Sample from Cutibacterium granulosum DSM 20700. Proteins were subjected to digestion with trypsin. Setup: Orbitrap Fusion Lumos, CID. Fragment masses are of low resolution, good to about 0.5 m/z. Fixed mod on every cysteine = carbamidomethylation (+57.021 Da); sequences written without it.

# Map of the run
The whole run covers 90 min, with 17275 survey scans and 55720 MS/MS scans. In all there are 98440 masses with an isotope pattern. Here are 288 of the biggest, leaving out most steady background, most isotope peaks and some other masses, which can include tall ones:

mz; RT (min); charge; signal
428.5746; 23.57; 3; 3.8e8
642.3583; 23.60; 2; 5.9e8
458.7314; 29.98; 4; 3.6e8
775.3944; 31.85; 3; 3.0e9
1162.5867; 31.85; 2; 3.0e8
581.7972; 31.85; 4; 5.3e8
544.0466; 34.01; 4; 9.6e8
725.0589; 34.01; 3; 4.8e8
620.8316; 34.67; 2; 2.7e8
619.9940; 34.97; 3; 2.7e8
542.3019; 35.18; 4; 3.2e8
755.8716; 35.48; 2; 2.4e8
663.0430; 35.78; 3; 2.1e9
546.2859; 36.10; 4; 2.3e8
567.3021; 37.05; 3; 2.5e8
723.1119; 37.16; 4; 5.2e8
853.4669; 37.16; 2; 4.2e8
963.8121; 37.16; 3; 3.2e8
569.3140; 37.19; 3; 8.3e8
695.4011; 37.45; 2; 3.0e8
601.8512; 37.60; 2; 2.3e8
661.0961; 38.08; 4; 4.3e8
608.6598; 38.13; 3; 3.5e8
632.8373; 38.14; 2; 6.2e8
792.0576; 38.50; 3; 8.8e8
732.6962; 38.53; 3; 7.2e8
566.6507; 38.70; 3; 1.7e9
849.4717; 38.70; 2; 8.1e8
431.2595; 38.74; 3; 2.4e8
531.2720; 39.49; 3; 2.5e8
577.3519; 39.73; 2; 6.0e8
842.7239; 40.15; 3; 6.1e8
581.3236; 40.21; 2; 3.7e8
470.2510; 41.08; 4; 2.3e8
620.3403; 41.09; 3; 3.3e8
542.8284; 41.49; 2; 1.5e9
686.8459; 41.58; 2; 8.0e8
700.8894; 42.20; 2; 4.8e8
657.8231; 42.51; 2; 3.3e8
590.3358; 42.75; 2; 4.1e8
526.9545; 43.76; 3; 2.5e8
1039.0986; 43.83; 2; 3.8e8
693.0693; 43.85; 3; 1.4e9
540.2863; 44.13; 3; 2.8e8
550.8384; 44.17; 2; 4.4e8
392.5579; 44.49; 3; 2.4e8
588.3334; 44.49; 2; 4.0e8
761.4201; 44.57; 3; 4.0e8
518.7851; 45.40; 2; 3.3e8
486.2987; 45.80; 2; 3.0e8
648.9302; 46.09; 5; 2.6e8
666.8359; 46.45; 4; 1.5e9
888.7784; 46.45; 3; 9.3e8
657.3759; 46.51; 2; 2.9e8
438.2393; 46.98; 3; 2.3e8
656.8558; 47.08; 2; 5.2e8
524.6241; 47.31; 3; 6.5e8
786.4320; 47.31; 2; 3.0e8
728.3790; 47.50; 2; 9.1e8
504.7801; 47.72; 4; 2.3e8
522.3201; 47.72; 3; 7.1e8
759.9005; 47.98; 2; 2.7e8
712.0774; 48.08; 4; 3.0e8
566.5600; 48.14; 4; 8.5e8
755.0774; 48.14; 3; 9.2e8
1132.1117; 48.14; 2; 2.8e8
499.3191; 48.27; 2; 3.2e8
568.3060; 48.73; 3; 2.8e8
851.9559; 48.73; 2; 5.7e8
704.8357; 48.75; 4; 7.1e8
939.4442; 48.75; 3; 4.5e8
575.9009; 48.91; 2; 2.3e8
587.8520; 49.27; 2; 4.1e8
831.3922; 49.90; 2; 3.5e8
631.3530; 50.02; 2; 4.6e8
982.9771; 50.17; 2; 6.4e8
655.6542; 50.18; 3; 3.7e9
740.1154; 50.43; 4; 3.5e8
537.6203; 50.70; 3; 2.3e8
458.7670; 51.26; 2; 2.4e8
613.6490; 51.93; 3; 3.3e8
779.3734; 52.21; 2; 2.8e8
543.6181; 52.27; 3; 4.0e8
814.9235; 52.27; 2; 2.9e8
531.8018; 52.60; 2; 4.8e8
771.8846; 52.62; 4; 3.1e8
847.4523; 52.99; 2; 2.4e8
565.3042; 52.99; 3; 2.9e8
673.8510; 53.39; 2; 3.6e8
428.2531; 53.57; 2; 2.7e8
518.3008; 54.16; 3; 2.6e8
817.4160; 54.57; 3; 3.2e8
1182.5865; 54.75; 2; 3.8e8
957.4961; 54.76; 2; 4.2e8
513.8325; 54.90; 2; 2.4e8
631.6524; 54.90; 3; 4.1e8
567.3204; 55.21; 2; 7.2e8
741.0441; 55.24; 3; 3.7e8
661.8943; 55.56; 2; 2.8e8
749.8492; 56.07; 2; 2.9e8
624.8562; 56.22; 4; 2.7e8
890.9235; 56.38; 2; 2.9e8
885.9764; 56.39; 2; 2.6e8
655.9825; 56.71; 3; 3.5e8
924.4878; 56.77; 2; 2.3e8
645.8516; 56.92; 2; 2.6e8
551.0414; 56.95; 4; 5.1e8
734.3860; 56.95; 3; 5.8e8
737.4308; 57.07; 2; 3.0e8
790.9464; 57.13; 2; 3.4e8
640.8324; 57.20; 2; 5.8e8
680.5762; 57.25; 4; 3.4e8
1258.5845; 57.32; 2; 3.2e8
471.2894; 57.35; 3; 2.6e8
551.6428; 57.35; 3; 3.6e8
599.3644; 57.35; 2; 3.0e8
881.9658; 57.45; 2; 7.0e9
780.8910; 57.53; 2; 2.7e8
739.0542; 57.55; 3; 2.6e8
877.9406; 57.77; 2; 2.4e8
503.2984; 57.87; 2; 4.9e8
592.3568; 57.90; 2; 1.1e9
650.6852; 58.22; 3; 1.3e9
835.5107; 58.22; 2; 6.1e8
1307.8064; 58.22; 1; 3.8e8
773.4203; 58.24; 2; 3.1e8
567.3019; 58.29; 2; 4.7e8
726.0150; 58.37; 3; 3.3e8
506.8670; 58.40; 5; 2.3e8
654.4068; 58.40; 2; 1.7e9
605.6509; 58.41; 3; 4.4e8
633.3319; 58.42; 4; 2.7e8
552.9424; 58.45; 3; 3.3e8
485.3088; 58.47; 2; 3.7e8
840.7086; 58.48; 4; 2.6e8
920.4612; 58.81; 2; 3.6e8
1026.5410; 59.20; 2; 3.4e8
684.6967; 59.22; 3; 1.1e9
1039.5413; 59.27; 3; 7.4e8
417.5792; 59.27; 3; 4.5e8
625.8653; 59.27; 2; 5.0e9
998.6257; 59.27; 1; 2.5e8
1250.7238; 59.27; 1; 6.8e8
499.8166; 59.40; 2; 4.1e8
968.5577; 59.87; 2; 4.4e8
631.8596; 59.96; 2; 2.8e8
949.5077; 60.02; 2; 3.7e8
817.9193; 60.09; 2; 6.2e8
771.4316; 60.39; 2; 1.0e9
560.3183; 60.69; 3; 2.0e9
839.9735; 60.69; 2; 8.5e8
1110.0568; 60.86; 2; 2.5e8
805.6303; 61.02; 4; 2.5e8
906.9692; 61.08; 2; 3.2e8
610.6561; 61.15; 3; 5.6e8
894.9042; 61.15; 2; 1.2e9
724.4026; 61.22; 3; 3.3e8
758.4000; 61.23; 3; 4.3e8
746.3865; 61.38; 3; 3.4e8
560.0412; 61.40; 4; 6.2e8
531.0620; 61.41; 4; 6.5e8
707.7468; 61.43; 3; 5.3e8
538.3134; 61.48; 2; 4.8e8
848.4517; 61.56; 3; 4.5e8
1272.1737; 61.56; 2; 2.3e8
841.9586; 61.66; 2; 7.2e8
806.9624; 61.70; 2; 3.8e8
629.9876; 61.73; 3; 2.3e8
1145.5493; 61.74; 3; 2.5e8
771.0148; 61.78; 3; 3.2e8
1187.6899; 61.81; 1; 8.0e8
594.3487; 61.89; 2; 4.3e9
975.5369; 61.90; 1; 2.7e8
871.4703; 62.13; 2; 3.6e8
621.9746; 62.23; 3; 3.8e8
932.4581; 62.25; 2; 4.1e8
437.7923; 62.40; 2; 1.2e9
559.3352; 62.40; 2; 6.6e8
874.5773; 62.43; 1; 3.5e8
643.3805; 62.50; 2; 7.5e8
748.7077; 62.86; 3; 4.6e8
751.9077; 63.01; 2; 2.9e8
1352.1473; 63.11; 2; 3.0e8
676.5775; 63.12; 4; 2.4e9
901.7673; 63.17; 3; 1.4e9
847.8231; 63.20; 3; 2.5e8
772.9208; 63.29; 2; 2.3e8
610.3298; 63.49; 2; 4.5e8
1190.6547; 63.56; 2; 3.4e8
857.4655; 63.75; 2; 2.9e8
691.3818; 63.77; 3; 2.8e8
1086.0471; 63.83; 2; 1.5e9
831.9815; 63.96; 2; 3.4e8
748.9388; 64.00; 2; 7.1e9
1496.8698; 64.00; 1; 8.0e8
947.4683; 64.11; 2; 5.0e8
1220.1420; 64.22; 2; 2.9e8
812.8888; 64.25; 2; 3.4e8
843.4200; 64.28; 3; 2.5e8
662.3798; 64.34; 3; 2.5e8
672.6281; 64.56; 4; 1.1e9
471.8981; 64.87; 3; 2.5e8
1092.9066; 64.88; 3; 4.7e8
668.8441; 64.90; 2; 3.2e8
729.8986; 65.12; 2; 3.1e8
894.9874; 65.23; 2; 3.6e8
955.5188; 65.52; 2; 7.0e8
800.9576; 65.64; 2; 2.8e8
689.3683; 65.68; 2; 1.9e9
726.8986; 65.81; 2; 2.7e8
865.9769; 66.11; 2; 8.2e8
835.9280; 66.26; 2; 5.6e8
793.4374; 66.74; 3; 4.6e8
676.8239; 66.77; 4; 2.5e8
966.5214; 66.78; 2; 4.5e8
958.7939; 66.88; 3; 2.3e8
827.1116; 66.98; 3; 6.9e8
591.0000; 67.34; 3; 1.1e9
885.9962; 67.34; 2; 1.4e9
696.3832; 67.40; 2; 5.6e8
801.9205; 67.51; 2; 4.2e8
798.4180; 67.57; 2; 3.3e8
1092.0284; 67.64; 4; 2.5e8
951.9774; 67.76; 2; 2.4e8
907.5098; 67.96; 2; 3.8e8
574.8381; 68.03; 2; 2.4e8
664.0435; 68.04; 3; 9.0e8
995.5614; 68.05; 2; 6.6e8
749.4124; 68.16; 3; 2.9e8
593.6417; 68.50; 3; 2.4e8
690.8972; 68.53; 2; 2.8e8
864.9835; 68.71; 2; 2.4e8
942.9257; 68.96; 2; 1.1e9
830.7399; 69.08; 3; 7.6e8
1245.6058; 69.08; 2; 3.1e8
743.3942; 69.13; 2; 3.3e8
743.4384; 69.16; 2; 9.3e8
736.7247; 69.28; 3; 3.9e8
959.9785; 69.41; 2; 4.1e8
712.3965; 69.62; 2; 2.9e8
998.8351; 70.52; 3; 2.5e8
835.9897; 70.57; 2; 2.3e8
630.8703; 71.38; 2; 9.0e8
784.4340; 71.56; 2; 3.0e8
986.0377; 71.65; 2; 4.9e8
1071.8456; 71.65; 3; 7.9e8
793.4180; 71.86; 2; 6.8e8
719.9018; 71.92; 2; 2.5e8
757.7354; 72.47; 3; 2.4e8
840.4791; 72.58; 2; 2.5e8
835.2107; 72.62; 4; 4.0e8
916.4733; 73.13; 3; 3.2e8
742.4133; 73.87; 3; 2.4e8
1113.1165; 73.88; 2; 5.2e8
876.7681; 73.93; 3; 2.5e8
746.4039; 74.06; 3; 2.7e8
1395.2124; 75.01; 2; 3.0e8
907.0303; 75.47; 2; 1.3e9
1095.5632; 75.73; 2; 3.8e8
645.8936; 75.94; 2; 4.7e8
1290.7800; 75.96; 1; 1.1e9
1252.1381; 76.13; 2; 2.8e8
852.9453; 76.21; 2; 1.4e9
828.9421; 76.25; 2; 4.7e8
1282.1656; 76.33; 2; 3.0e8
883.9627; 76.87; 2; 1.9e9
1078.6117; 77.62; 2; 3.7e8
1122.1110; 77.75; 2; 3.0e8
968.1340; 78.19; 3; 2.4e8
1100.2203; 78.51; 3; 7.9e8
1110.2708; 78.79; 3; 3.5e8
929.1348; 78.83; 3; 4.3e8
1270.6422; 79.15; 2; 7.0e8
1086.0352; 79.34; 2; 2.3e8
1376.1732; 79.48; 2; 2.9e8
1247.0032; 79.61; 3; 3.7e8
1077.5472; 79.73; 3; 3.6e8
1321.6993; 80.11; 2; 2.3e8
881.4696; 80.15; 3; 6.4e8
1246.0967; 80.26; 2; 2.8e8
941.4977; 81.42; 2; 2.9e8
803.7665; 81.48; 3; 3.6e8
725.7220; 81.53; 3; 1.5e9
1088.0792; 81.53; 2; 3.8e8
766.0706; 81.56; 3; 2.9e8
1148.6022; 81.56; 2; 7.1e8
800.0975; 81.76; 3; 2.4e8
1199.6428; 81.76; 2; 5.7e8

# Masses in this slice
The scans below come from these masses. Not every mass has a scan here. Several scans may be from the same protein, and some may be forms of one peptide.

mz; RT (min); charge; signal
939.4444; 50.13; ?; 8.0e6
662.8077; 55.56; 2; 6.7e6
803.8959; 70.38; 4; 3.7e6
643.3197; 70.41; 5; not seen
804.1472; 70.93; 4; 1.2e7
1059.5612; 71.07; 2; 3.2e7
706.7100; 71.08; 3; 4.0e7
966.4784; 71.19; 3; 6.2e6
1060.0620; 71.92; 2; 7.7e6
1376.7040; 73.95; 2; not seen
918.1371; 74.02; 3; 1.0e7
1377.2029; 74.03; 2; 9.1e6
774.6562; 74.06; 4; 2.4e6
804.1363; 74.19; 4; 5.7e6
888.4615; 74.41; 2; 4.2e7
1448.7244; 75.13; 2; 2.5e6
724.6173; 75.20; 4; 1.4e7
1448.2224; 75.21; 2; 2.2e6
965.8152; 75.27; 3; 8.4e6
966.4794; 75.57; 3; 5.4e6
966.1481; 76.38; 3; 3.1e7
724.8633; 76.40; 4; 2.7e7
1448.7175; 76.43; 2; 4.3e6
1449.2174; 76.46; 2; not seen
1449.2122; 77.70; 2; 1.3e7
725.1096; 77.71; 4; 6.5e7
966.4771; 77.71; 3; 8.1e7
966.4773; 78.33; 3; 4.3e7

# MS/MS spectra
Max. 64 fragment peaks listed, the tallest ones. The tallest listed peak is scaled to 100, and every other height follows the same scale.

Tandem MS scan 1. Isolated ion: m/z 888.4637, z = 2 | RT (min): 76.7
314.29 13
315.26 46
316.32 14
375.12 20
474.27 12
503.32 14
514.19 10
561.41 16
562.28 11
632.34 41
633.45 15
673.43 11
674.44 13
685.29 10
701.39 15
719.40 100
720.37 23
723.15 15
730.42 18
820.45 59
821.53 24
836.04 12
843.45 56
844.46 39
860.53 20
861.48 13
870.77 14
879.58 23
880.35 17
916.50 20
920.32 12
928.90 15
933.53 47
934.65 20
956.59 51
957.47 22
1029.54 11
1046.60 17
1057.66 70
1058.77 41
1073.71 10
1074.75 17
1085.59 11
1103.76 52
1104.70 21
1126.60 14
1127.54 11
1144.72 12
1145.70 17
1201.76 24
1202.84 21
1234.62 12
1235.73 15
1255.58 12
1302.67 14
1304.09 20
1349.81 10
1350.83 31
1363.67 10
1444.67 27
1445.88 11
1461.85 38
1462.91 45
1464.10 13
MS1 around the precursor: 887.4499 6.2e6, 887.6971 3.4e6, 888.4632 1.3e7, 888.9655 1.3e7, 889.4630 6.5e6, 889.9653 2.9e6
Candidates, best first:
  DVVIDMGLLTSEQLDK | 99%
Peak identities: 314.29 (b3), 375.12 (y3), 503.32 (y4), 632.34 (y5), 633.45 (y5 13C), 673.43 (b6), 701.39 (y6-H2O), 719.40 (y6), 720.37 (y6 13C), 730.42 (b7), 820.45 (y7), 821.53 (y7 13C), 843.45 (b8), 844.46 (b8 13C), 879.58 (parent-H2O^2+), 916.50 (y8-NH3), 933.53 (y8), 934.65 (y8 13C), 956.59 (b9), 957.47 (b9 13C), 1046.60 (y9), 1057.66 (b10), 1058.77 (b10 13C), 1085.59 (y10-H2O), 1103.76 (y10), 1104.70 (y10 13C), 1126.60 (b11-H2O), 1127.54 (b11-H2O 13C), 1144.72 (b11), 1234.62 (y11), 1255.58 (b12-H2O), 1349.81 (y12), 1462.91 (y13), 1464.10 (y13 13C)

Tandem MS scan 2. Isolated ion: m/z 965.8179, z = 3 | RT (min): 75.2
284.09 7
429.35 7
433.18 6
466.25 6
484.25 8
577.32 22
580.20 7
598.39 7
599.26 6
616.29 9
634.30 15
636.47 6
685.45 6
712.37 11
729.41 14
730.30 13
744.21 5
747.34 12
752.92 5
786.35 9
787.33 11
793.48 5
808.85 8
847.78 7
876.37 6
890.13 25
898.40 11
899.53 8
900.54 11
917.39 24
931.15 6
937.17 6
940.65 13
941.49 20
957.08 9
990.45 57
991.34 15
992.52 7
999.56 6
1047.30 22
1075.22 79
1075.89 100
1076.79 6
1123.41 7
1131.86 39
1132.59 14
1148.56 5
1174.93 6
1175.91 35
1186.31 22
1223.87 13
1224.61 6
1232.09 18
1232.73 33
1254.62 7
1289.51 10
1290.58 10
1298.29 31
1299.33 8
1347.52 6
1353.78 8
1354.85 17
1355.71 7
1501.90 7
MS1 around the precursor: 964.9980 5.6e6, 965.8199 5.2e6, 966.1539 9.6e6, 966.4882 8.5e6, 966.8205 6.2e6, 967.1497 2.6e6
Candidates, best first:
  DSVMNSIGIVTYLNDVIGHHNGDLVGR | 90%
Peak identities: 284.09 (b3-H2O), 433.18 (b4), 598.39 (y6-H2O), 616.29 (y6), 634.30 (b6), 712.37 (y7-H2O), 729.41 (b7-H2O), 747.34 (b7), 786.35 (b8-H2O), 787.33 (b8-NH3), 890.13 (y16^2+), 898.40 (y25^3+), 900.54 (b9-NH3), 917.39 (b9), 940.65 (y17^2+), 990.45 (y18^2+), 999.56 (b10-NH3), 1075.22 (y20^2+), 1131.86 (y21^2+), 1232.09 (y23^2+), 1347.52 (y25^2+)

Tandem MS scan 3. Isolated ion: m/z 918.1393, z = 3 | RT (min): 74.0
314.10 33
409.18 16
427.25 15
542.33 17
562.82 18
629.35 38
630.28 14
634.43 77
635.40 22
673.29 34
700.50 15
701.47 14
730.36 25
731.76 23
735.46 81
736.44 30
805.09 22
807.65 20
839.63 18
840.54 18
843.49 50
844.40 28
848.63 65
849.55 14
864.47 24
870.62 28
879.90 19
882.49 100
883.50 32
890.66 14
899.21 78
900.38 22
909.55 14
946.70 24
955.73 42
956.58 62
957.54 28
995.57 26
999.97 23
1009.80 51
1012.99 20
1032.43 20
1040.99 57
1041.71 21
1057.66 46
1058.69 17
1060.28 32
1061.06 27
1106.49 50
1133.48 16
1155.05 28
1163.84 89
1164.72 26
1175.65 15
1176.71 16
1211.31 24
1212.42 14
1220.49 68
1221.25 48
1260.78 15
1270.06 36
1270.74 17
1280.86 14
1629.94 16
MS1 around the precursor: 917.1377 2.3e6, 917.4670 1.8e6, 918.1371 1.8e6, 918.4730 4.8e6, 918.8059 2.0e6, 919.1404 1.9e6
Compared with scan 1, the neutral mass is about 976.48 Da heavier. Shared peaks include scan 1's b3, b6, b7, b8, b9 and b10.
Candidates, best first:
  DVVIDMGLLTSEQLDKIM(+15.99)TPQSFR | 99%
Peak identities: 314.10 (b3), 427.25 (b4), 542.33 (b5), 634.43 (y5), 635.40 (y5 13C), 673.29 (b6), 730.36 (b7), 735.46 (y6), 736.44 (y6 13C), 805.09 (y13^2+), 839.63 (y14-H2O^2+), 843.49 (b8), 844.40 (b8 13C), 848.63 (y14^2+), 864.47 (y7-H2O), 870.62 (b16-H2O^2+), 879.90 (y23^3+ or b16^2+), 882.49 (y7), 883.50 (y7 13C), 899.21 (y15^2+), 946.70 (y16-H2O^2+), 955.73 (y16^2+), 956.58 (b9), 957.54 (b9 13C), 995.57 (y8), 1009.80 (b18^2+), 1040.99 (y18^2+), 1057.66 (b10), 1058.69 (b10 13C), 1060.28 (b19^2+), 1106.49 (y19^2+), 1163.84 (y20^2+), 1211.31 (y21-H2O^2+), 1220.49 (y21^2+), 1260.78 (y22-H2O^2+), 1270.06 (y22^2+), 1280.86 (b23-H2O^2+), 1629.94 (b15)

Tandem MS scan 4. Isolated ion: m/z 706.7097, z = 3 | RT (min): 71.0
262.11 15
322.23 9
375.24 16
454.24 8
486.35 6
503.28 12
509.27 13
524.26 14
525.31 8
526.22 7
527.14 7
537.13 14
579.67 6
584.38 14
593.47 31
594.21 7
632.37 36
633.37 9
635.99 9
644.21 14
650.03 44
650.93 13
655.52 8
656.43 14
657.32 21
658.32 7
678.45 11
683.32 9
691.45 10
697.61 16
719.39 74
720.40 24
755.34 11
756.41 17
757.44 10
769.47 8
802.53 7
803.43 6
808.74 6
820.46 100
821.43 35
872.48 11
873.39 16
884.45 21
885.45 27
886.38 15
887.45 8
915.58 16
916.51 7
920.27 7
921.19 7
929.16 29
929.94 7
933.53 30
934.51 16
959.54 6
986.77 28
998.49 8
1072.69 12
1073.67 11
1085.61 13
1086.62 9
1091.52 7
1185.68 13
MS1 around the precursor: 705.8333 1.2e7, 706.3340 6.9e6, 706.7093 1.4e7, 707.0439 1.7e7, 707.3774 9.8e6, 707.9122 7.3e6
Relative to scan 1, the neutral mass is about 342.19 Da heavier. The peaks in common include that scan's y3, y4, y5, y6, y7 and y8. Moved by the same mass: that scan's b3 to 656.43 (b6 here), b7 to 1072.69 (b10 here), b8 to 1185.68 (b11 here).
Candidates, best first:
  SVRDVVIDMGLLTSEQLDK | 99%
Peak identities: 262.11 (y2), 375.24 (y3), 486.35 (y4-NH3), 503.28 (y4), 537.13 (b10^2+), 584.38 (b11-H2O^2+), 593.47 (b11^2+), 632.37 (y5), 633.37 (y5 13C), 650.03 (b12^2+), 656.43 (b6), 691.45 (b13-H2O^2+), 719.39 (y6), 720.40 (y6 13C), 769.47 (b7), 802.53 (y7-H2O), 808.74 (b15^2+), 820.46 (y7), 821.43 (y7 13C), 872.48 (b16^2+), 884.45 (b8), 929.16 (b17^2+), 933.53 (y8), 934.51 (y8 13C), 986.77 (b18^2+), 1072.69 (b10), 1085.61 (y10-H2O), 1086.62 (y10-H2O 13C), 1185.68 (b11)

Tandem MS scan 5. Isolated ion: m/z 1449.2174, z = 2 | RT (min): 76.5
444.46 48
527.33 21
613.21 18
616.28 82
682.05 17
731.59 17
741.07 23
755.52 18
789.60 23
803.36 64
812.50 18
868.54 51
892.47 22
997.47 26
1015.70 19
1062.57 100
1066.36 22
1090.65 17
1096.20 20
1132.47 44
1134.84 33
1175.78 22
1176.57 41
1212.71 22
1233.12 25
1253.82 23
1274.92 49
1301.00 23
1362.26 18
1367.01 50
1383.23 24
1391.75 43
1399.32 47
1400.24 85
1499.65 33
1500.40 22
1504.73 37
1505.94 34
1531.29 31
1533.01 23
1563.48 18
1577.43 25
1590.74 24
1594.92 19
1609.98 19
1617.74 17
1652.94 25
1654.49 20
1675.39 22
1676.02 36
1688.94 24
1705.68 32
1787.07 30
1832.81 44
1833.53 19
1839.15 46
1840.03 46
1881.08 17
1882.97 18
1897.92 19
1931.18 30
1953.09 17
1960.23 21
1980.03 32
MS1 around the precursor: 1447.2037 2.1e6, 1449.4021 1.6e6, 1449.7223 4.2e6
Candidates, best first:
  DSVMNSIGIVTYLN(+0.98)DVIGHHN(+0.98)GDLVGR | 80%
  DSVMN(+0.98)SIGIVTYLNDVIGHHN(+0.98)GDLVGR | 5%
Peak identities (first sequence): 444.46 (y4), 616.28 (y6 or b6-H2O), 731.59 (y7), 868.54 (y8), 1015.70 (b19^2+), 1062.57 (y10), 1175.78 (y11), 1176.57 (y22^2+), 1233.12 (y23^2+), 1274.92 (y12), 1362.26 (b26^2+), 1391.75 (y26^2+), 1504.73 (y14), 1617.74 (y15)

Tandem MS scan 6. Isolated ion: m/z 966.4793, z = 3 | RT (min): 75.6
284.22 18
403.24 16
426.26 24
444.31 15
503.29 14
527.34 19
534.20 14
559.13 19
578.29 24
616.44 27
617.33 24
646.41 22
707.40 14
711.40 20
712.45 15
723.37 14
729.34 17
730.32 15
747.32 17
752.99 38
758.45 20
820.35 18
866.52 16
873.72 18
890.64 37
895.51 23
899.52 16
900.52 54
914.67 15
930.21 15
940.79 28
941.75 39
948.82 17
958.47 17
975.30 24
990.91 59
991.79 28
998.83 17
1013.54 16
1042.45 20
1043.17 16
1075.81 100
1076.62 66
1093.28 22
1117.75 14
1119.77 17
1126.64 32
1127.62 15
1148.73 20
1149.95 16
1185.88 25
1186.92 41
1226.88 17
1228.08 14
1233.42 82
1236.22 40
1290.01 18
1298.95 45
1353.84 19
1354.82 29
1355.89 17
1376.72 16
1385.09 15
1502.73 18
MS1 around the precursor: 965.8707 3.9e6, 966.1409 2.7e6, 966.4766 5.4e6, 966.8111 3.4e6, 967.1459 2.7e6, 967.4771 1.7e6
Relative to scan 2, this peptide measures about 1.98 Da heavier. Recurring here: scan 2's b7, y6 and y18^2+.
Candidates, best first:
  DSVMNSIGIVTYLN(+0.98)DVIGHHN(+0.98)GDLVGR | 75%
Peak identities: 284.22 (b3-H2O), 426.26 (y4-H2O), 444.31 (y4), 503.29 (y9^2+), 559.13 (y5), 616.44 (y6), 723.37 (b20^3+), 729.34 (b7-H2O), 747.32 (b7), 752.99 (y14^2+), 890.64 (y16^2+), 899.52 (b9-H2O or y25^3+), 941.75 (y17^2+), 990.91 (y18^2+), 1117.75 (b11), 1233.42 (y23^2+), 1298.95 (y24^2+)

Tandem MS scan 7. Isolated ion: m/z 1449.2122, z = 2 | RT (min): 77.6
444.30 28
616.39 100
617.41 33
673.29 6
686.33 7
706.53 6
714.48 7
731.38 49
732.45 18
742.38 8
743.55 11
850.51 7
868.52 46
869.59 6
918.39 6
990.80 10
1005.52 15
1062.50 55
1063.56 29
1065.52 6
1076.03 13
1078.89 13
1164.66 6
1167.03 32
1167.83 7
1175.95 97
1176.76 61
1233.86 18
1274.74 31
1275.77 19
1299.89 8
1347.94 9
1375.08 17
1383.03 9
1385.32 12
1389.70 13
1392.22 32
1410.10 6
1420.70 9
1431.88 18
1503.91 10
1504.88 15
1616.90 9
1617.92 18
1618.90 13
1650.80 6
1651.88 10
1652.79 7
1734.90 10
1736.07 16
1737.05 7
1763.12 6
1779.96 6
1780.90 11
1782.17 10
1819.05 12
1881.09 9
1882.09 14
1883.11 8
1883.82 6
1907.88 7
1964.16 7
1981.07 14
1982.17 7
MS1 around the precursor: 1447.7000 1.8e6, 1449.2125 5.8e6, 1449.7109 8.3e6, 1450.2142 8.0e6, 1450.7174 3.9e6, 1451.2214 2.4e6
Candidates, best first:
  DSVMNSIGIVTYLN(+0.98)DVIGHHN(+0.98)GDLVGR | 85%
  DSVMN(+0.98)SIGIVTYLNDVIGHHN(+0.98)GDLVGR | 5%
Peak identities (first sequence): 444.30 (y4), 616.39 (y6), 617.41 (y6 13C), 686.33 (y13-H2O^2+), 714.48 (y7-NH3), 731.38 (y7), 732.45 (y7 13C), 850.51 (y8-H2O), 868.52 (y8), 869.59 (y8 13C), 1005.52 (y9), 1062.50 (y10), 1063.56 (y10 13C), 1076.03 (y20^2+), 1175.95 (y11 or y22^2+), 1274.74 (y12), 1275.77 (y12 13C), 1383.03 (y26-H2O^2+), 1389.70 (y13), 1504.88 (y14), 1617.92 (y15), 1618.90 (y15 13C), 1763.12 (y16-H2O), 1780.90 (y16), 1819.05 (b17-NH3), 1882.09 (y17), 1883.11 (y17 13C), 1964.16 (y18-NH3), 1981.07 (y18), 1982.17 (y18 13C)

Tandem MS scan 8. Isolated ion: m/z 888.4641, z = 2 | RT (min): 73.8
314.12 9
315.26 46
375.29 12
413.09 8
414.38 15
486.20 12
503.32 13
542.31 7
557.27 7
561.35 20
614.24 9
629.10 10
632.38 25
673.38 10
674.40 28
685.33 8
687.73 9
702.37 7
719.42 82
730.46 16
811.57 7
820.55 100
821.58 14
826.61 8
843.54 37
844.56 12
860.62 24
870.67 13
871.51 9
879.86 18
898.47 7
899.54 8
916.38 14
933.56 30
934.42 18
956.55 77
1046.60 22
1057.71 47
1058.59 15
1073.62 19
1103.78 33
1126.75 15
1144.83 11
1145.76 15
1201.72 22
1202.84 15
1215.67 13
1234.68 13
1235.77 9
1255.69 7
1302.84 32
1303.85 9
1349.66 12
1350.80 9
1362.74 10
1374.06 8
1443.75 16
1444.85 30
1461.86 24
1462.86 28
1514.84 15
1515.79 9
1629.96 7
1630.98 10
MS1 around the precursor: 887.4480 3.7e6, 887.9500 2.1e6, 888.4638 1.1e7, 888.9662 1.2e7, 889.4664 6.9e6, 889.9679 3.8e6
The same precursor as scan 1, but 3 min earlier. Shared peaks include that scan's y6, y7, y8, y9, y10, y11, y12 and y13.
Candidates, best first:
  DVVIDMGLLTSEQLDK | 99%
Peak identities: 314.12 (b3), 375.29 (y3), 503.32 (y4), 542.31 (b5), 632.38 (y5), 673.38 (b6), 719.42 (y6), 730.46 (b7), 820.55 (y7), 821.58 (y7 13C), 843.54 (b8), 844.56 (b8 13C), 879.86 (parent-H2O^2+), 933.56 (y8), 934.42 (y8 13C), 956.55 (b9), 1046.60 (y9), 1057.71 (b10), 1058.59 (b10 13C), 1103.78 (y10), 1126.75 (b11-H2O), 1144.83 (b11), 1234.68 (y11), 1235.77 (y11 13C), 1255.69 (b12-H2O), 1349.66 (y12), 1350.80 (y12 13C), 1444.85 (y13-H2O), 1462.86 (y13), 1514.84 (b14), 1515.79 (b14 13C), 1629.96 (b15)

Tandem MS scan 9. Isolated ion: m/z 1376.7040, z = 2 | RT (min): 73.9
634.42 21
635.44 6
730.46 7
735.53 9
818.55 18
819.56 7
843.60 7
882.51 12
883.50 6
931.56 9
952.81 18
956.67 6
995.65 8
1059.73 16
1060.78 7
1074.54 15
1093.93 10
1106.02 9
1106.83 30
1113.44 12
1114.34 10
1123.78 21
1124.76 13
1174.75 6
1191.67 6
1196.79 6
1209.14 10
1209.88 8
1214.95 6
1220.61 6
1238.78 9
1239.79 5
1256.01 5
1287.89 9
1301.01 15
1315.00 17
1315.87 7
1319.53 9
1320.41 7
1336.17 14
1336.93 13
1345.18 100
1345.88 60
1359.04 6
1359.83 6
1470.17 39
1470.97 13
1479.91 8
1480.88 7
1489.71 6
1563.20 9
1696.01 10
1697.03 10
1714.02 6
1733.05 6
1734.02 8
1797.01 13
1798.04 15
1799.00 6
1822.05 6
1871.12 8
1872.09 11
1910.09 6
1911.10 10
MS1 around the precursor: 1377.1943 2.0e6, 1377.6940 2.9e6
The same neutral mass as scan 3, in a different charge state and at about the same time. Shared peaks include that scan's b7, b8, b9, y5, y6, y7 and y8.
Candidates, best first:
  DVVIDMGLLTSEQLDKIM(+15.99)TPQSFR | 99%
Peak identities: 634.42 (y5), 635.44 (y5 13C), 730.46 (b7), 735.53 (y6), 843.60 (b8), 882.51 (y7), 883.50 (y7 13C), 956.67 (b9), 995.65 (y8), 1123.78 (y9), 1124.76 (y9 13C), 1238.78 (y10), 1239.79 (y10 13C), 1319.53 (y23^2+), 1479.91 (y12), 1480.88 (y12 13C), 1696.01 (y14), 1697.03 (y14 13C), 1797.01 (y15), 1798.04 (y15 13C), 1871.12 (b17), 1872.09 (b17 13C), 1910.09 (y16)

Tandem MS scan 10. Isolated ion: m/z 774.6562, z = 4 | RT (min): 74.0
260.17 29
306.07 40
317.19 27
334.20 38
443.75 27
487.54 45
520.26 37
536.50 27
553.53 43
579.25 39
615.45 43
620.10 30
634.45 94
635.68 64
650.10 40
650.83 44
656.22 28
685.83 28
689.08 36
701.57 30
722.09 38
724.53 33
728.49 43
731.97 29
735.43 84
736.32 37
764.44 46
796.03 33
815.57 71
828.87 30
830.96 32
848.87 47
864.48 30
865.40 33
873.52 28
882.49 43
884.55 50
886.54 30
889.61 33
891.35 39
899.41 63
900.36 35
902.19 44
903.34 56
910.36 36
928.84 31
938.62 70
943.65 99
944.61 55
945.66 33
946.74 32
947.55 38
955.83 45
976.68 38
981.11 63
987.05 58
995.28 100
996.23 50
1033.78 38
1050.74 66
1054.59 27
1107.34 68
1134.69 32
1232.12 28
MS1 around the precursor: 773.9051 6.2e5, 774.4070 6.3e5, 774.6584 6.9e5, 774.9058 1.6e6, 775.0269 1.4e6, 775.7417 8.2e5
Candidates, best first:
  SVRDVVIDMGLLTSEQLDKIM(+15.99)TPQSFR via the M+1 peak | 80%
  SVRDVVIDMGLLTSEQ(+0.98)LDKIM(+15.99)TPQSFR | 10%
Peak identities (first sequence): 634.45 (y5), 650.10 (b12^2+), 735.43 (y6), 736.32 (y6 13C), 848.87 (y14^2+), 864.48 (y7-H2O), 882.49 (y7), 884.55 (b8), 899.41 (y15^2+), 955.83 (y16^2+), 1050.74 (b19^2+), 1054.59 (b10-H2O), 1107.34 (b20^2+)

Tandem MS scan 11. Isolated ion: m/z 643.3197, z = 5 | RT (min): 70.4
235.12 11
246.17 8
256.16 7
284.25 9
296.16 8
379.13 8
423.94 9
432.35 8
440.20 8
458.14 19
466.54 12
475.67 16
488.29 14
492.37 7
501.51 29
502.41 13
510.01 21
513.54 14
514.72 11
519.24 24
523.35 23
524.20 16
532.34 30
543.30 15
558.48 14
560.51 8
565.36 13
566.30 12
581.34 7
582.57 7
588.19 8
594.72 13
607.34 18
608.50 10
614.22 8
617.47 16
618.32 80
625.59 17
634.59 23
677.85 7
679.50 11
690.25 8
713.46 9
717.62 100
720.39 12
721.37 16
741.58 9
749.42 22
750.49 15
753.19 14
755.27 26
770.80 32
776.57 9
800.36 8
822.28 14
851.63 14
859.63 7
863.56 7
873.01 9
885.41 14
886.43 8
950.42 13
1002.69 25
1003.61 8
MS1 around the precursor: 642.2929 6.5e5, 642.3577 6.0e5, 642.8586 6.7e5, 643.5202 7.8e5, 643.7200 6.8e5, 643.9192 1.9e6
Candidates, best first:
  CRDSVMNSIGIVTYLNDVIGHHN(+0.98)GDLVGR | 35%
Peak identities: 432.35 (b3 or b7^2+), 519.24 (b4), 617.47 (b11^2+), 618.32 (b5), 717.62 (b13^2+ or y20^3+), 749.42 (b6), 863.56 (b7), 950.42 (b8)

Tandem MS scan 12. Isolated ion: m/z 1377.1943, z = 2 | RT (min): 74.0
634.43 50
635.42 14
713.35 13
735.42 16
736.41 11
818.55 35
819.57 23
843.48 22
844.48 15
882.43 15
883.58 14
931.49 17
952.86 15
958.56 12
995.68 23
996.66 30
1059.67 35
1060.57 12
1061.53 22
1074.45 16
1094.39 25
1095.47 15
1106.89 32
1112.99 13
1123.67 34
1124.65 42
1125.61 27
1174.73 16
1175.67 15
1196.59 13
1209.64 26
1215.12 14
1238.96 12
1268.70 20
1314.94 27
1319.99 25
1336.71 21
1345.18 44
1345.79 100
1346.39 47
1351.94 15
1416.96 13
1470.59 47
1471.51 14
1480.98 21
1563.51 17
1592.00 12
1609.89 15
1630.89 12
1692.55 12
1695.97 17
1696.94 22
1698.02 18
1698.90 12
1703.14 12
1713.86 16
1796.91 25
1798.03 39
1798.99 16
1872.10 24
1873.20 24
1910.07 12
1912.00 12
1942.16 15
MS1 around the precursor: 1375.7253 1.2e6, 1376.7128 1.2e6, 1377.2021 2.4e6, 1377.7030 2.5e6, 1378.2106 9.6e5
Relative to scan 3, this peptide measures about 0.98 Da heavier. The peaks in common include scan 3's b8, y5, y6, y7, y8 and y19^2+.
Candidates, best first:
  DVVIDMGLLTSEQ(+0.98)LDKIM(+15.99)TPQSFR | 90%
Peak identities: 634.43 (y5), 635.42 (y5 13C), 735.42 (y6), 843.48 (b8), 844.48 (b8 13C), 882.43 (y7), 995.68 (y8), 1106.89 (y19^2+), 1123.67 (y9), 1319.99 (y23^2+), 1351.94 (y11), 1480.98 (y12), 1609.89 (y13), 1630.89 (b15), 1696.94 (y14), 1698.02 (y14 13C), 1798.03 (y15), 1798.99 (y15 13C), 1872.10 (b17), 1873.20 (b17 13C)

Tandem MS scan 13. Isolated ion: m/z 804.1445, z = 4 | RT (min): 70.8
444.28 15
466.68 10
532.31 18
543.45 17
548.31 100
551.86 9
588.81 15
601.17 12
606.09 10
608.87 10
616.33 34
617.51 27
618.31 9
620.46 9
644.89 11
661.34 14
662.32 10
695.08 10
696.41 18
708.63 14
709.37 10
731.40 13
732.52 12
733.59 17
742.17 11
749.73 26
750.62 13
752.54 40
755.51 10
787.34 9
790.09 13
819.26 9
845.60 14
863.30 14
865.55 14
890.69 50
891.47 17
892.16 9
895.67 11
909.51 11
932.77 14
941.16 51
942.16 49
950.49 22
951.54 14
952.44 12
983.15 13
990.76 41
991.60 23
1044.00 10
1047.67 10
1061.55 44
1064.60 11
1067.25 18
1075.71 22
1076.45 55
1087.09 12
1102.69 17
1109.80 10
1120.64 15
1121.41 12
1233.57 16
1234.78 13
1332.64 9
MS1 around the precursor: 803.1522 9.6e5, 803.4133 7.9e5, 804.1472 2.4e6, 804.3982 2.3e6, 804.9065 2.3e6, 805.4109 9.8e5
Candidates, best first:
  CRDSVMNSIGIVTYLN(+0.98)DVIGHHN(+0.98)GDLVGR | 30%
  CRDSVMNSIGIVTYLNDVIGHHN(+0.98)GDLVGR via the M+1 peak | 25%
  CRDSVMNSIGIVTYLN(+0.98)DVIGHHNGDLVGR via the M+1 peak | 25%
Peak identities (first sequence): 444.28 (y4), 616.33 (y6), 661.34 (y18^3+), 731.40 (y7), 790.09 (b14-H2O^2+), 863.30 (b7), 890.69 (y16^2+), 941.16 (y17^2+), 950.49 (b8), 951.54 (b8 13C), 990.76 (y18^2+), 1047.67 (y19^2+), 1076.45 (y20^2+ or b19^2+), 1120.64 (b10), 1332.64 (b12)

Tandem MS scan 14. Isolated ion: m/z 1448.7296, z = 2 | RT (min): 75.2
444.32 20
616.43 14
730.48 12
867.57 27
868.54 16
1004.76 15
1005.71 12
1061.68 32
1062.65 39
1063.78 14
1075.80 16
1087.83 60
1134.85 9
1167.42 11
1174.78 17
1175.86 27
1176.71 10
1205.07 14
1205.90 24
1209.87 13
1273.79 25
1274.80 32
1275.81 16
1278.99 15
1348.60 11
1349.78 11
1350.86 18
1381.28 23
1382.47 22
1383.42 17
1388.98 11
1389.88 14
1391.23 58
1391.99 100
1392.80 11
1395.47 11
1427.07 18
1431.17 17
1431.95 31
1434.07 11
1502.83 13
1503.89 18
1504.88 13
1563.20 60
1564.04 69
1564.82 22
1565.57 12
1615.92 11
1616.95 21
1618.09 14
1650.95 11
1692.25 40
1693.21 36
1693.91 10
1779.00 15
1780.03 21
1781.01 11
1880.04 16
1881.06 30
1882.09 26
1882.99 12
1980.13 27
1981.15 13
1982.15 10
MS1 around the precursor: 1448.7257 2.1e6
Candidates, best first:
  DSVMNSIGIVTYLNDVIGHHNGDLVGR via the M+1 peak | 55%
  DSVMNSIGIVTYLNDVIGHHN(+0.98)GDLVGR | 25%
  DSVMNSIGIVTYLN(+0.98)DVIGHHNGDLVGR | 10%
Peak identities (first sequence): 444.32 (y4), 616.43 (y6 or b6-H2O), 730.48 (y7 or b7-NH3), 867.57 (y8), 868.54 (y8 13C), 1004.76 (y9), 1005.71 (y9 13C), 1061.68 (y10), 1174.78 (y11), 1273.79 (y12), 1388.98 (y13), 1502.83 (y14), 1615.92 (y15), 1693.91 (a16), 1779.00 (y16), 1880.04 (y17)

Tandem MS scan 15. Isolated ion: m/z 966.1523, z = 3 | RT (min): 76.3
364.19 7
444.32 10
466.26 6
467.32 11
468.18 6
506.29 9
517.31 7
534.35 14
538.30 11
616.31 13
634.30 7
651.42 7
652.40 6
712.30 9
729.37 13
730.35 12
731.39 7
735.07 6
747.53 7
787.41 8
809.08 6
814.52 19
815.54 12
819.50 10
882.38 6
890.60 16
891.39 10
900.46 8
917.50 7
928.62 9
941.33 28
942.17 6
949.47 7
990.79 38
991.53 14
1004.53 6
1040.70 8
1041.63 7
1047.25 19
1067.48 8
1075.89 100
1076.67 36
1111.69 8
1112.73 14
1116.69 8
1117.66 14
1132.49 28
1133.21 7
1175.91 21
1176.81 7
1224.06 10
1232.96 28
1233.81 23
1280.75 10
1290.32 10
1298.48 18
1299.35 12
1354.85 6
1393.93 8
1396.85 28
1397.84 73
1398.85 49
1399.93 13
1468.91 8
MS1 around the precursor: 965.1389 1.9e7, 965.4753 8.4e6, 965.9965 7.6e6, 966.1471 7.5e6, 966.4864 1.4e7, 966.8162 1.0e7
Against scan 2, this peptide measures about 1.00 Da heavier. The peaks in common include scan 2's b6, b7, b9, y16^2+ and y18^2+.
Candidates, best first:
  DSVMNSIGIVTYLNDVIGHHN(+0.98)GDLVGR | 55%
  DSVMNSIGIVTYLN(+0.98)DVIGHHNGDLVGR | 25%
Peak identities (first sequence): 444.32 (y4), 616.31 (y6 or b6-H2O), 634.30 (b6), 729.37 (b7-H2O), 747.53 (b7), 787.41 (b8-NH3), 809.08 (y15^2+), 890.60 (y16^2+), 900.46 (b9-NH3), 917.50 (b9), 941.33 (y17^2+), 990.79 (y18^2+), 1047.25 (y19^2+), 1075.89 (y20^2+), 1117.66 (b11), 1132.49 (y21^2+ or b21-H2O^2+), 1175.91 (y22^2+ or y11), 1232.96 (y23^2+), 1280.75 (b12), 1298.48 (y24^2+), 1393.93 (b13)

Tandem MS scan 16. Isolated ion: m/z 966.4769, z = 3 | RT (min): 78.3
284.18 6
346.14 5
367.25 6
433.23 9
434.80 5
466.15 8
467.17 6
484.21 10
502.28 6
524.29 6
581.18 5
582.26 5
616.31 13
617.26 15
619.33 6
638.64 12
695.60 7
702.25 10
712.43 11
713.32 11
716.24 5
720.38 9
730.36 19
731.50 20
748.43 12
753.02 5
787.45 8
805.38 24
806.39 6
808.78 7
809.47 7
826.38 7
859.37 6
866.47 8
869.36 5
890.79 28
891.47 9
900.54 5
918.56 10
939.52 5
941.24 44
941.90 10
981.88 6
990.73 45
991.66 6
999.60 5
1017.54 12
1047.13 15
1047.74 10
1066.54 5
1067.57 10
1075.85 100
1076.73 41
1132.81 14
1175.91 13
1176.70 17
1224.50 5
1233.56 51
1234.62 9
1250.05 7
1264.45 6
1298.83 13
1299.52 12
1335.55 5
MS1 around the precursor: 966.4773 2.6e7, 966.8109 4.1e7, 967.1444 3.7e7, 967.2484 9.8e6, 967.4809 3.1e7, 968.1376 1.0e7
The same neutral mass as scan 7, in a different charge state. A modification may sit on another residue here, which would move the fragments between the two sites. Shared peaks include that scan's y6, y7 and y20^2+.
Candidates, best first:
  DSVMN(+0.98)SIGIVTYLNDVIGHHN(+0.98)GDLVGR | 70%
Peak identities: 284.18 (b3-H2O), 433.23 (b4), 434.80 (y8^2+), 616.31 (y6), 617.26 (b6-H2O), 695.60 (y13^2+), 713.32 (y7-H2O), 720.38 (a7), 730.36 (b7-H2O), 731.50 (y7), 748.43 (b7), 787.45 (b8-H2O), 805.38 (b8), 806.39 (b8 13C), 890.79 (y16^2+), 900.54 (b9-H2O), 918.56 (b9 or b17^2+), 941.24 (y17^2+), 990.73 (y18^2+), 999.60 (b10-H2O), 1017.54 (b10), 1047.13 (y19^2+), 1075.85 (y20^2+), 1175.91 (y22^2+), 1233.56 (y23^2+), 1298.83 (y24^2+)

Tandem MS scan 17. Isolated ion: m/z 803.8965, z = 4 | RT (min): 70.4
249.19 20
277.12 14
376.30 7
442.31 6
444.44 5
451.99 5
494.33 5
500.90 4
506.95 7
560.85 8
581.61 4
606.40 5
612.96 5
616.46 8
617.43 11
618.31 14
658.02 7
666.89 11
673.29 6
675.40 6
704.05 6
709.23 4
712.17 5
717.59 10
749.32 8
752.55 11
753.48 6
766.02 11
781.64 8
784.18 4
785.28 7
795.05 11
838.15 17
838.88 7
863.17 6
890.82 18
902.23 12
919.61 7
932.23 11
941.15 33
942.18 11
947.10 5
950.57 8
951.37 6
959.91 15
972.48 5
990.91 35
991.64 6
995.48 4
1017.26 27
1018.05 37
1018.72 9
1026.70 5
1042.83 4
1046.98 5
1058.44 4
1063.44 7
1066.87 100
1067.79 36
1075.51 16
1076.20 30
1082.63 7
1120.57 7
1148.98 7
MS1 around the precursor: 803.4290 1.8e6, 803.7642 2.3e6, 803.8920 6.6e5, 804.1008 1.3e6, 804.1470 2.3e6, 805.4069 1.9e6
Relative to scan 2, this peptide measures about 317.13 Da heavier. Recurring here: that scan's y6, y17^2+, y18^2+ and y20^2+.
Candidates, best first:
  CRDSVMNSIGIVTYLNDVIGHHN(+0.98)GDLVGR | 75%
  CRDSVMNSIGIVTYLN(+0.98)DVIGHHNGDLVGR | 10%
Peak identities (first sequence): 444.44 (y4), 560.85 (b10^2+), 616.46 (y6), 617.43 (b11^2+), 618.31 (b5), 666.89 (b12^2+), 717.59 (b13^2+ or y20^3+), 749.32 (b6), 752.55 (y14^2+), 890.82 (y16^2+), 932.23 (y17-H2O^2+ or b8-H2O), 941.15 (y17^2+), 950.57 (b8), 990.91 (y18^2+), 1046.98 (y19^2+), 1063.44 (b9), 1075.51 (y20^2+), 1076.20 (b19^2+), 1120.57 (b10)

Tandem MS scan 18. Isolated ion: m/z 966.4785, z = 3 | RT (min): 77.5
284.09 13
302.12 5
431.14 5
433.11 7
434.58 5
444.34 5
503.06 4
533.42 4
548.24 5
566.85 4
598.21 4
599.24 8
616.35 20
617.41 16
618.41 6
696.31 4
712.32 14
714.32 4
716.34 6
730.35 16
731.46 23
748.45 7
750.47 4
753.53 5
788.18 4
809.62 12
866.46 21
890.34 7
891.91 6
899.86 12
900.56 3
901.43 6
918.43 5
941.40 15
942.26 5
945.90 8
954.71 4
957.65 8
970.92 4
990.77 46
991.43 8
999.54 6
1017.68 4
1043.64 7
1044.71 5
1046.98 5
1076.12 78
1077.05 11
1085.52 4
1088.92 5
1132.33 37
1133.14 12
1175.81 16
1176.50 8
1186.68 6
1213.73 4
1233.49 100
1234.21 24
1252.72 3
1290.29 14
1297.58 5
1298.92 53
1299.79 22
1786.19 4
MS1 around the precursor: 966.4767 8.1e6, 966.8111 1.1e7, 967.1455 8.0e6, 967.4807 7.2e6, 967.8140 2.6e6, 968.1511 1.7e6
Same neutral mass as scan 7, at another charge and at about the same time. A modification may sit on another residue here, which would move the fragments between the two sites. Recurring here: that scan's y4, y6 and y7.
Candidates, best first:
  DSVMN(+0.98)SIGIVTYLNDVIGHHN(+0.98)GDLVGR | 90%
Peak identities: 284.09 (b3-H2O), 302.12 (b3), 433.11 (b4), 444.34 (y4), 548.24 (b5), 599.24 (y6-NH3), 616.35 (y6), 714.32 (y7-NH3), 730.35 (b7-H2O), 731.46 (y7), 748.45 (b7), 866.46 (y24^3+), 900.56 (b9-H2O), 901.43 (b9-NH3), 941.40 (y17^2+), 990.77 (y18^2+), 999.54 (b10-H2O), 1017.68 (b10), 1046.98 (y19^2+), 1132.33 (y21^2+), 1175.81 (y11 or y22^2+), 1233.49 (y23^2+), 1298.92 (y24^2+)

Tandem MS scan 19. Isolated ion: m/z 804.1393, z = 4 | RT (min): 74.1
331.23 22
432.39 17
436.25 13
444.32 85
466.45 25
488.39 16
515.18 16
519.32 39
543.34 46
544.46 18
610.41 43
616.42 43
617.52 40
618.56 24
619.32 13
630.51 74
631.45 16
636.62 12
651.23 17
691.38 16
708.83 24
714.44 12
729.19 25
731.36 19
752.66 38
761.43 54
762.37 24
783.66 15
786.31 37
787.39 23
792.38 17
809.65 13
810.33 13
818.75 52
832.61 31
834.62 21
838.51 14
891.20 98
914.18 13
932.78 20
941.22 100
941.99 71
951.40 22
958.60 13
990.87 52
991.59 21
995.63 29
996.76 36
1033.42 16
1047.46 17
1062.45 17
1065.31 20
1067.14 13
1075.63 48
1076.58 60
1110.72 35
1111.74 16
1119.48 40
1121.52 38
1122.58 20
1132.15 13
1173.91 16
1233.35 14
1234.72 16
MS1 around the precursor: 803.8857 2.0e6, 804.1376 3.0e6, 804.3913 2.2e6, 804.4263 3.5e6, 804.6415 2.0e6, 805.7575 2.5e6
Against scan 18, the neutral mass is about 316.11 Da heavier. Shared peaks include scan 18's y4, y6, y17^2+, y18^2+ and y21^2+.
Candidates, best first:
  CRDSVMN(+0.98)SIGIVTYLNDVIGHHN(+0.98)GDLVGR | 50%
  CRDSVMNSIGIVTYLN(+0.98)DVIGHHN(+0.98)GDLVGR | 30%
  CR(+0.98)DSVMNSIGIVTYLNDVIGHHN(+0.98)GDLVGR | 5%
Peak identities (first sequence): 331.23 (y3), 432.39 (b3), 444.32 (y4), 519.32 (b4), 616.42 (y6), 714.44 (y7-NH3), 731.36 (y7 or b6-H2O), 752.66 (y14^2+), 941.22 (y17^2+), 951.40 (b8), 990.87 (y18^2+), 1047.46 (b9-NH3 or y19^2+), 1062.45 (y10), 1075.63 (y20^2+), 1076.58 (b19^2+), 1121.52 (b10), 1122.58 (b10 13C), 1132.15 (y21^2+), 1173.91 (b21^2+), 1233.35 (y23^2+ or b22-H2O^2+), 1234.72 (b11)

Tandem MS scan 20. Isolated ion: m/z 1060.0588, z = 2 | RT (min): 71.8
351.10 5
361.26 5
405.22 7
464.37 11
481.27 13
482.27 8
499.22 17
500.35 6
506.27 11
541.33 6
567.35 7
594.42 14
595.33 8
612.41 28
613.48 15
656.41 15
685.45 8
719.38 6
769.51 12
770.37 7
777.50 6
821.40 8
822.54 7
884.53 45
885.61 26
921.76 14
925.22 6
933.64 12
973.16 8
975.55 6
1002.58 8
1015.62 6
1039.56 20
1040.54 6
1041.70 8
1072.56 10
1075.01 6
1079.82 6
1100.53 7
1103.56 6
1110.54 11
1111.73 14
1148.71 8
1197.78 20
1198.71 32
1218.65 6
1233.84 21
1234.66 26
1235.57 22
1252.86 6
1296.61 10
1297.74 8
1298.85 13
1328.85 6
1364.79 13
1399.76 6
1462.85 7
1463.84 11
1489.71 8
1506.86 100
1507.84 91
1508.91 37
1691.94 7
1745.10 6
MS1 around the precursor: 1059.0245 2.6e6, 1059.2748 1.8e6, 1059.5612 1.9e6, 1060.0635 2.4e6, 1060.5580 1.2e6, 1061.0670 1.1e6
Candidates, best first:
  NISLAIPLVSAAM(+15.99)DTVTETR via the M+1 peak | 90%
Peak identities: 405.22 (y3), 481.27 (b5-H2O), 499.22 (b5), 500.35 (b5 13C), 506.27 (y4), 594.42 (b6-H2O), 612.41 (b6), 613.48 (b6 13C), 821.40 (y7), 822.54 (b8), 921.76 (b9), 1002.58 (y19^2+), 1039.56 (y9), 1040.54 (y9 13C), 1079.82 (b11), 1110.54 (y10), 1197.78 (y11), 1296.61 (y12), 1489.71 (y14-NH3), 1506.86 (y14), 1507.84 (y14 13C)

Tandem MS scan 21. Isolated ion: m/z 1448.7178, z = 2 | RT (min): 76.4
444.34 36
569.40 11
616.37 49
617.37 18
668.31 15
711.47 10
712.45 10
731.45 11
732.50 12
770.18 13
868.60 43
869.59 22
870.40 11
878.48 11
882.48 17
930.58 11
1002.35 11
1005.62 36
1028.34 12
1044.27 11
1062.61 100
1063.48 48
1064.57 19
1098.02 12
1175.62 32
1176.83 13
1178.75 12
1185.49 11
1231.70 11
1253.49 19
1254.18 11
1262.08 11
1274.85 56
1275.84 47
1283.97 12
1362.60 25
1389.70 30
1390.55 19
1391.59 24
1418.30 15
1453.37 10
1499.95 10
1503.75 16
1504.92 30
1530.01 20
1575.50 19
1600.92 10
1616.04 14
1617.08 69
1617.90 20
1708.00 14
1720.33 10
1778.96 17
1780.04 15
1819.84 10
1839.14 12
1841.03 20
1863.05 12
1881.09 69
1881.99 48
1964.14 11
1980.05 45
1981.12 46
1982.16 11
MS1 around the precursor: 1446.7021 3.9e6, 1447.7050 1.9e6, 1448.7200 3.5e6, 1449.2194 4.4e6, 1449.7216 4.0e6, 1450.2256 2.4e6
Relative to scan 7, the neutral mass is about 0.99 Da lighter. Shared peaks include that scan's y4, y6, y7, y8, y9, y10, y12 and y13.
Candidates, best first:
  DSVMNSIGIVTYLNDVIGHHN(+0.98)GDLVGR | 95%
Peak identities: 444.34 (y4), 616.37 (y6), 731.45 (y7), 868.60 (y8), 869.59 (y8 13C), 1005.62 (y9), 1062.61 (y10), 1063.48 (y10 13C), 1175.62 (y11), 1274.85 (y12), 1275.84 (y12 13C), 1283.97 (b24^2+), 1389.70 (y13), 1390.55 (y13 13C), 1391.59 (y26^2+), 1503.75 (y14), 1617.08 (y15), 1617.90 (y15 13C), 1863.05 (y17-H2O), 1881.09 (y17), 1881.99 (y17 13C), 1980.05 (y18), 1981.12 (y18 13C)

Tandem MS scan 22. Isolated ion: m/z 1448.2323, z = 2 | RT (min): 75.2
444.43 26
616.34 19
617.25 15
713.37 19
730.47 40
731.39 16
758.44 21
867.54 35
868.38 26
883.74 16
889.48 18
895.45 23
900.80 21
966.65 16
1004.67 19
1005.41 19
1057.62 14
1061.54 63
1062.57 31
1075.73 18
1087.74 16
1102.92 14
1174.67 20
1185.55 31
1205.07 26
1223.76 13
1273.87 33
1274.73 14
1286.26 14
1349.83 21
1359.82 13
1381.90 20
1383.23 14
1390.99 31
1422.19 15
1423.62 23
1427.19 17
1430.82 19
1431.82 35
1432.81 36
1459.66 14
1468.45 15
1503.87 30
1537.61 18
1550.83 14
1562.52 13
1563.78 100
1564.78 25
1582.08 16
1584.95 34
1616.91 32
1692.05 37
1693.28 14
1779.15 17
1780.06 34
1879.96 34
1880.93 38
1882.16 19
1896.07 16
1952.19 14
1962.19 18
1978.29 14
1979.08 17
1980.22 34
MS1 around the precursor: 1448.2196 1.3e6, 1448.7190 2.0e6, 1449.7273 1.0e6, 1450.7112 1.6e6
Candidates, best first:
  DSVMNSIGIVTYLNDVIGHHNGDLVGR | 90%
Peak identities: 444.43 (y4), 616.34 (y6 or b6-H2O), 713.37 (y7-NH3), 730.47 (y7), 731.39 (y7 13C), 867.54 (y8), 889.48 (a9), 1004.67 (y9), 1061.54 (y10), 1062.57 (y10 13C), 1174.67 (y11), 1273.87 (y12), 1274.73 (y12 13C), 1381.90 (y26-H2O^2+), 1390.99 (y26^2+), 1779.15 (y16), 1879.96 (y17), 1880.93 (y17 13C)

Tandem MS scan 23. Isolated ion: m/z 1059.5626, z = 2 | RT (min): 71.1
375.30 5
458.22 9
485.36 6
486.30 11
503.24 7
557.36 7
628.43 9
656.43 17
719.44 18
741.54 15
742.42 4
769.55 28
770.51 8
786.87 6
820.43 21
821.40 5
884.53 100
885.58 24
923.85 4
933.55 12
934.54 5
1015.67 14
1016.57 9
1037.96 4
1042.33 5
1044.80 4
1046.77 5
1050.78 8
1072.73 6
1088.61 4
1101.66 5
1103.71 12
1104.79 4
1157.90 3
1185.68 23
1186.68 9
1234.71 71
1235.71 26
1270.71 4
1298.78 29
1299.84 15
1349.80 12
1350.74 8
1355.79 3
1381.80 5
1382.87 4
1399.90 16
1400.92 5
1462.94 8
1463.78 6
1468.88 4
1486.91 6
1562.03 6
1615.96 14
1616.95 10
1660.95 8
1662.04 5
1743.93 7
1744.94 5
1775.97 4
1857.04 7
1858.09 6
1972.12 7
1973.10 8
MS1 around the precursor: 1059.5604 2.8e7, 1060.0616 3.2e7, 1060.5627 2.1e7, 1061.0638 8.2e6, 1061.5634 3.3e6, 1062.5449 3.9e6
Same neutral mass as scan 4, at another charge and at about the same time. Shared peaks include scan 4's b8, b10, b11, y3, y4, y6, y7 and y8.
Candidates, best first:
  SVRDVVIDMGLLTSEQLDK | 99%
Peak identities: 375.30 (y3), 458.22 (b4), 485.36 (y4-H2O), 486.30 (y4-NH3), 503.24 (y4), 557.36 (b5), 628.43 (a6), 656.43 (b6), 719.44 (y6), 741.54 (a7), 769.55 (b7), 770.51 (b7 13C), 820.43 (y7), 821.40 (y7 13C), 884.53 (b8), 885.58 (b8 13C), 933.55 (y8), 934.54 (y8 13C), 1015.67 (b9), 1016.57 (b9 13C), 1046.77 (y9), 1050.78 (parent-H2O^2+), 1072.73 (b10), 1103.71 (y10), 1104.79 (y10 13C), 1185.68 (b11), 1186.68 (b11 13C), 1234.71 (y11), 1235.71 (y11 13C), 1270.71 (a12), 1298.78 (b12), 1299.84 (b12 13C), 1349.80 (y12), 1350.74 (y12 13C), 1381.80 (b13-H2O), 1399.90 (b13), 1400.92 (b13 13C), 1462.94 (y13), 1463.78 (y13 13C), 1468.88 (b14-H2O), 1486.91 (b14), 1562.03 (y14), 1615.96 (b15), 1616.95 (b15 13C), 1660.95 (y15), 1662.04 (y15 13C), 1743.93 (b16), 1744.94 (b16 13C), 1775.97 (y16), 1857.04 (b17), 1858.09 (b17 13C), 1972.12 (b18), 1973.10 (b18 13C)

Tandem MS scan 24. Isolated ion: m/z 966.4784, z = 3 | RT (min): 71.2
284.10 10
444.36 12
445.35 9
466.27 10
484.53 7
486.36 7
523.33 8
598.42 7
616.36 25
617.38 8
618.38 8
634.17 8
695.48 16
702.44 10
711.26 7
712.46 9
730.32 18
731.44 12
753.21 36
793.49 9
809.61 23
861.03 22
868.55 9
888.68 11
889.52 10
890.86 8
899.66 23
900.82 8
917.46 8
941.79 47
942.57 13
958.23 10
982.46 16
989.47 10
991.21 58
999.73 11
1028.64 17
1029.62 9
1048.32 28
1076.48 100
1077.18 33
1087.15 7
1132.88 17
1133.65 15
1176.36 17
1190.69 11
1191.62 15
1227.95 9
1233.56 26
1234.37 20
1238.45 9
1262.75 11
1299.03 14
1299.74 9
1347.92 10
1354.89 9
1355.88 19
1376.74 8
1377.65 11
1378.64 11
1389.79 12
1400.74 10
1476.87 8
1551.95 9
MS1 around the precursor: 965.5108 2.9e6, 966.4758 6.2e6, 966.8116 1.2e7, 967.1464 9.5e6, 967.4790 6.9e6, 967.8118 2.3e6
Same precursor as scan 18, but 6 min earlier. A modification may sit on another residue here, which would move the fragments between the two sites. Shared peaks include that scan's y4, y6, y17^2+, y18^2+, y23^2+ and y24^2+.
Candidates, best first:
  DSVMNSIGIVTYLN(+0.98)DVIGHHN(+0.98)GDLVGR | 95%
Peak identities: 284.10 (b3-H2O), 444.36 (y4), 598.42 (y6-H2O), 616.36 (y6), 617.38 (y6 13C), 634.17 (b6), 695.48 (y13^2+), 730.32 (b7-NH3), 753.21 (y14^2+), 809.61 (y15^2+), 868.55 (y8), 890.86 (y16^2+), 917.46 (b9), 941.79 (y17^2+), 991.21 (y18^2+), 1076.48 (y20^2+), 1132.88 (y21^2+ or b21-H2O^2+), 1176.36 (y22^2+), 1227.95 (b23^2+), 1233.56 (y23^2+), 1262.75 (b12-H2O), 1299.03 (y24^2+), 1376.74 (b13-NH3), 1389.79 (y13)

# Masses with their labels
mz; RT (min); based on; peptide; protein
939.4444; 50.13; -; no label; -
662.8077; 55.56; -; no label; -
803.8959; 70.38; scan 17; CRDSVMNSIGIVTYLNDVIGHHN(+0.98)GDLVGR (site uncertain); aspA
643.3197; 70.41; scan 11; CRDSVMNSIGIVTYLNDVIGHHN(+0.98)GDLVGR (only a guess); aspA, if the peptide is right
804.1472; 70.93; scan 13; CRDSVMNSIGIVTYLN(+0.98)DVIGHHN(+0.98)GDLVGR (only a guess); aspA, if the peptide is right
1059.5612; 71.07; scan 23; SVRDVVIDMGLLTSEQLDK; aspA
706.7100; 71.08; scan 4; SVRDVVIDMGLLTSEQLDK; aspA
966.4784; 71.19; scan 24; DSVMNSIGIVTYLN(+0.98)DVIGHHN(+0.98)GDLVGR; aspA
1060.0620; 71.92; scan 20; NISLAIPLVSAAM(+15.99)DTVTETR via the M+1 peak; guaB
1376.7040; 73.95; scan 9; DVVIDMGLLTSEQLDKIM(+15.99)TPQSFR; aspA
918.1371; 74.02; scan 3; DVVIDMGLLTSEQLDKIM(+15.99)TPQSFR; aspA
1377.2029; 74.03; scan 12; DVVIDMGLLTSEQ(+0.98)LDKIM(+15.99)TPQSFR; aspA
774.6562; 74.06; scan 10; SVRDVVIDMGLLTSEQLDKIM(+15.99)TPQSFR via the M+1 peak (uncertain); aspA
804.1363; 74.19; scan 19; CRDSVMN(+0.98)SIGIVTYLNDVIGHHN(+0.98)GDLVGR (site uncertain); aspA
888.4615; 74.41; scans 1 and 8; DVVIDMGLLTSEQLDK; aspA
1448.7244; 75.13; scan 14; DSVMNSIGIVTYLNDVIGHHNGDLVGR via the M+1 peak (uncertain); aspA
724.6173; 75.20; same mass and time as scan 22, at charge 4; DSVMNSIGIVTYLNDVIGHHNGDLVGR; aspA
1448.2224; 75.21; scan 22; DSVMNSIGIVTYLNDVIGHHNGDLVGR; aspA
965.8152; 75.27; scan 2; DSVMNSIGIVTYLNDVIGHHNGDLVGR; aspA
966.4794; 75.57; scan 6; DSVMNSIGIVTYLN(+0.98)DVIGHHN(+0.98)GDLVGR (uncertain); aspA, if the peptide is right
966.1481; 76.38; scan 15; DSVMNSIGIVTYLNDVIGHHN(+0.98)GDLVGR (uncertain); aspA, if the peptide is right
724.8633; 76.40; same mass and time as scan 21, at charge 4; DSVMNSIGIVTYLNDVIGHHN(+0.98)GDLVGR; aspA
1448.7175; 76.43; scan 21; DSVMNSIGIVTYLNDVIGHHN(+0.98)GDLVGR; aspA
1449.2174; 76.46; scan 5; DSVMNSIGIVTYLN(+0.98)DVIGHHN(+0.98)GDLVGR (site uncertain); aspA
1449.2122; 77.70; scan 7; DSVMNSIGIVTYLN(+0.98)DVIGHHN(+0.98)GDLVGR (site uncertain); aspA
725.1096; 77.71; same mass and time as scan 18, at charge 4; DSVMN(+0.98)SIGIVTYLNDVIGHHN(+0.98)GDLVGR; aspA
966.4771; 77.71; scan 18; DSVMN(+0.98)SIGIVTYLNDVIGHHN(+0.98)GDLVGR; aspA
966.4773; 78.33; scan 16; DSVMN(+0.98)SIGIVTYLNDVIGHHN(+0.98)GDLVGR (uncertain); aspA, if the peptide is right

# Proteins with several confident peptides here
- Scans 1, 2, 3, 4, 5, 7, 8, 9, 10, 12, 14, 17, 18, 19, 21, 22, 23 and 24: 6 peptides of Aspartate ammonia-lyase (aspA, U1EXG3). These scans cover residues 312-340 and 348-374 of its 407 residues. Scans 6, 11, 13, 15 and 16 may belong here too.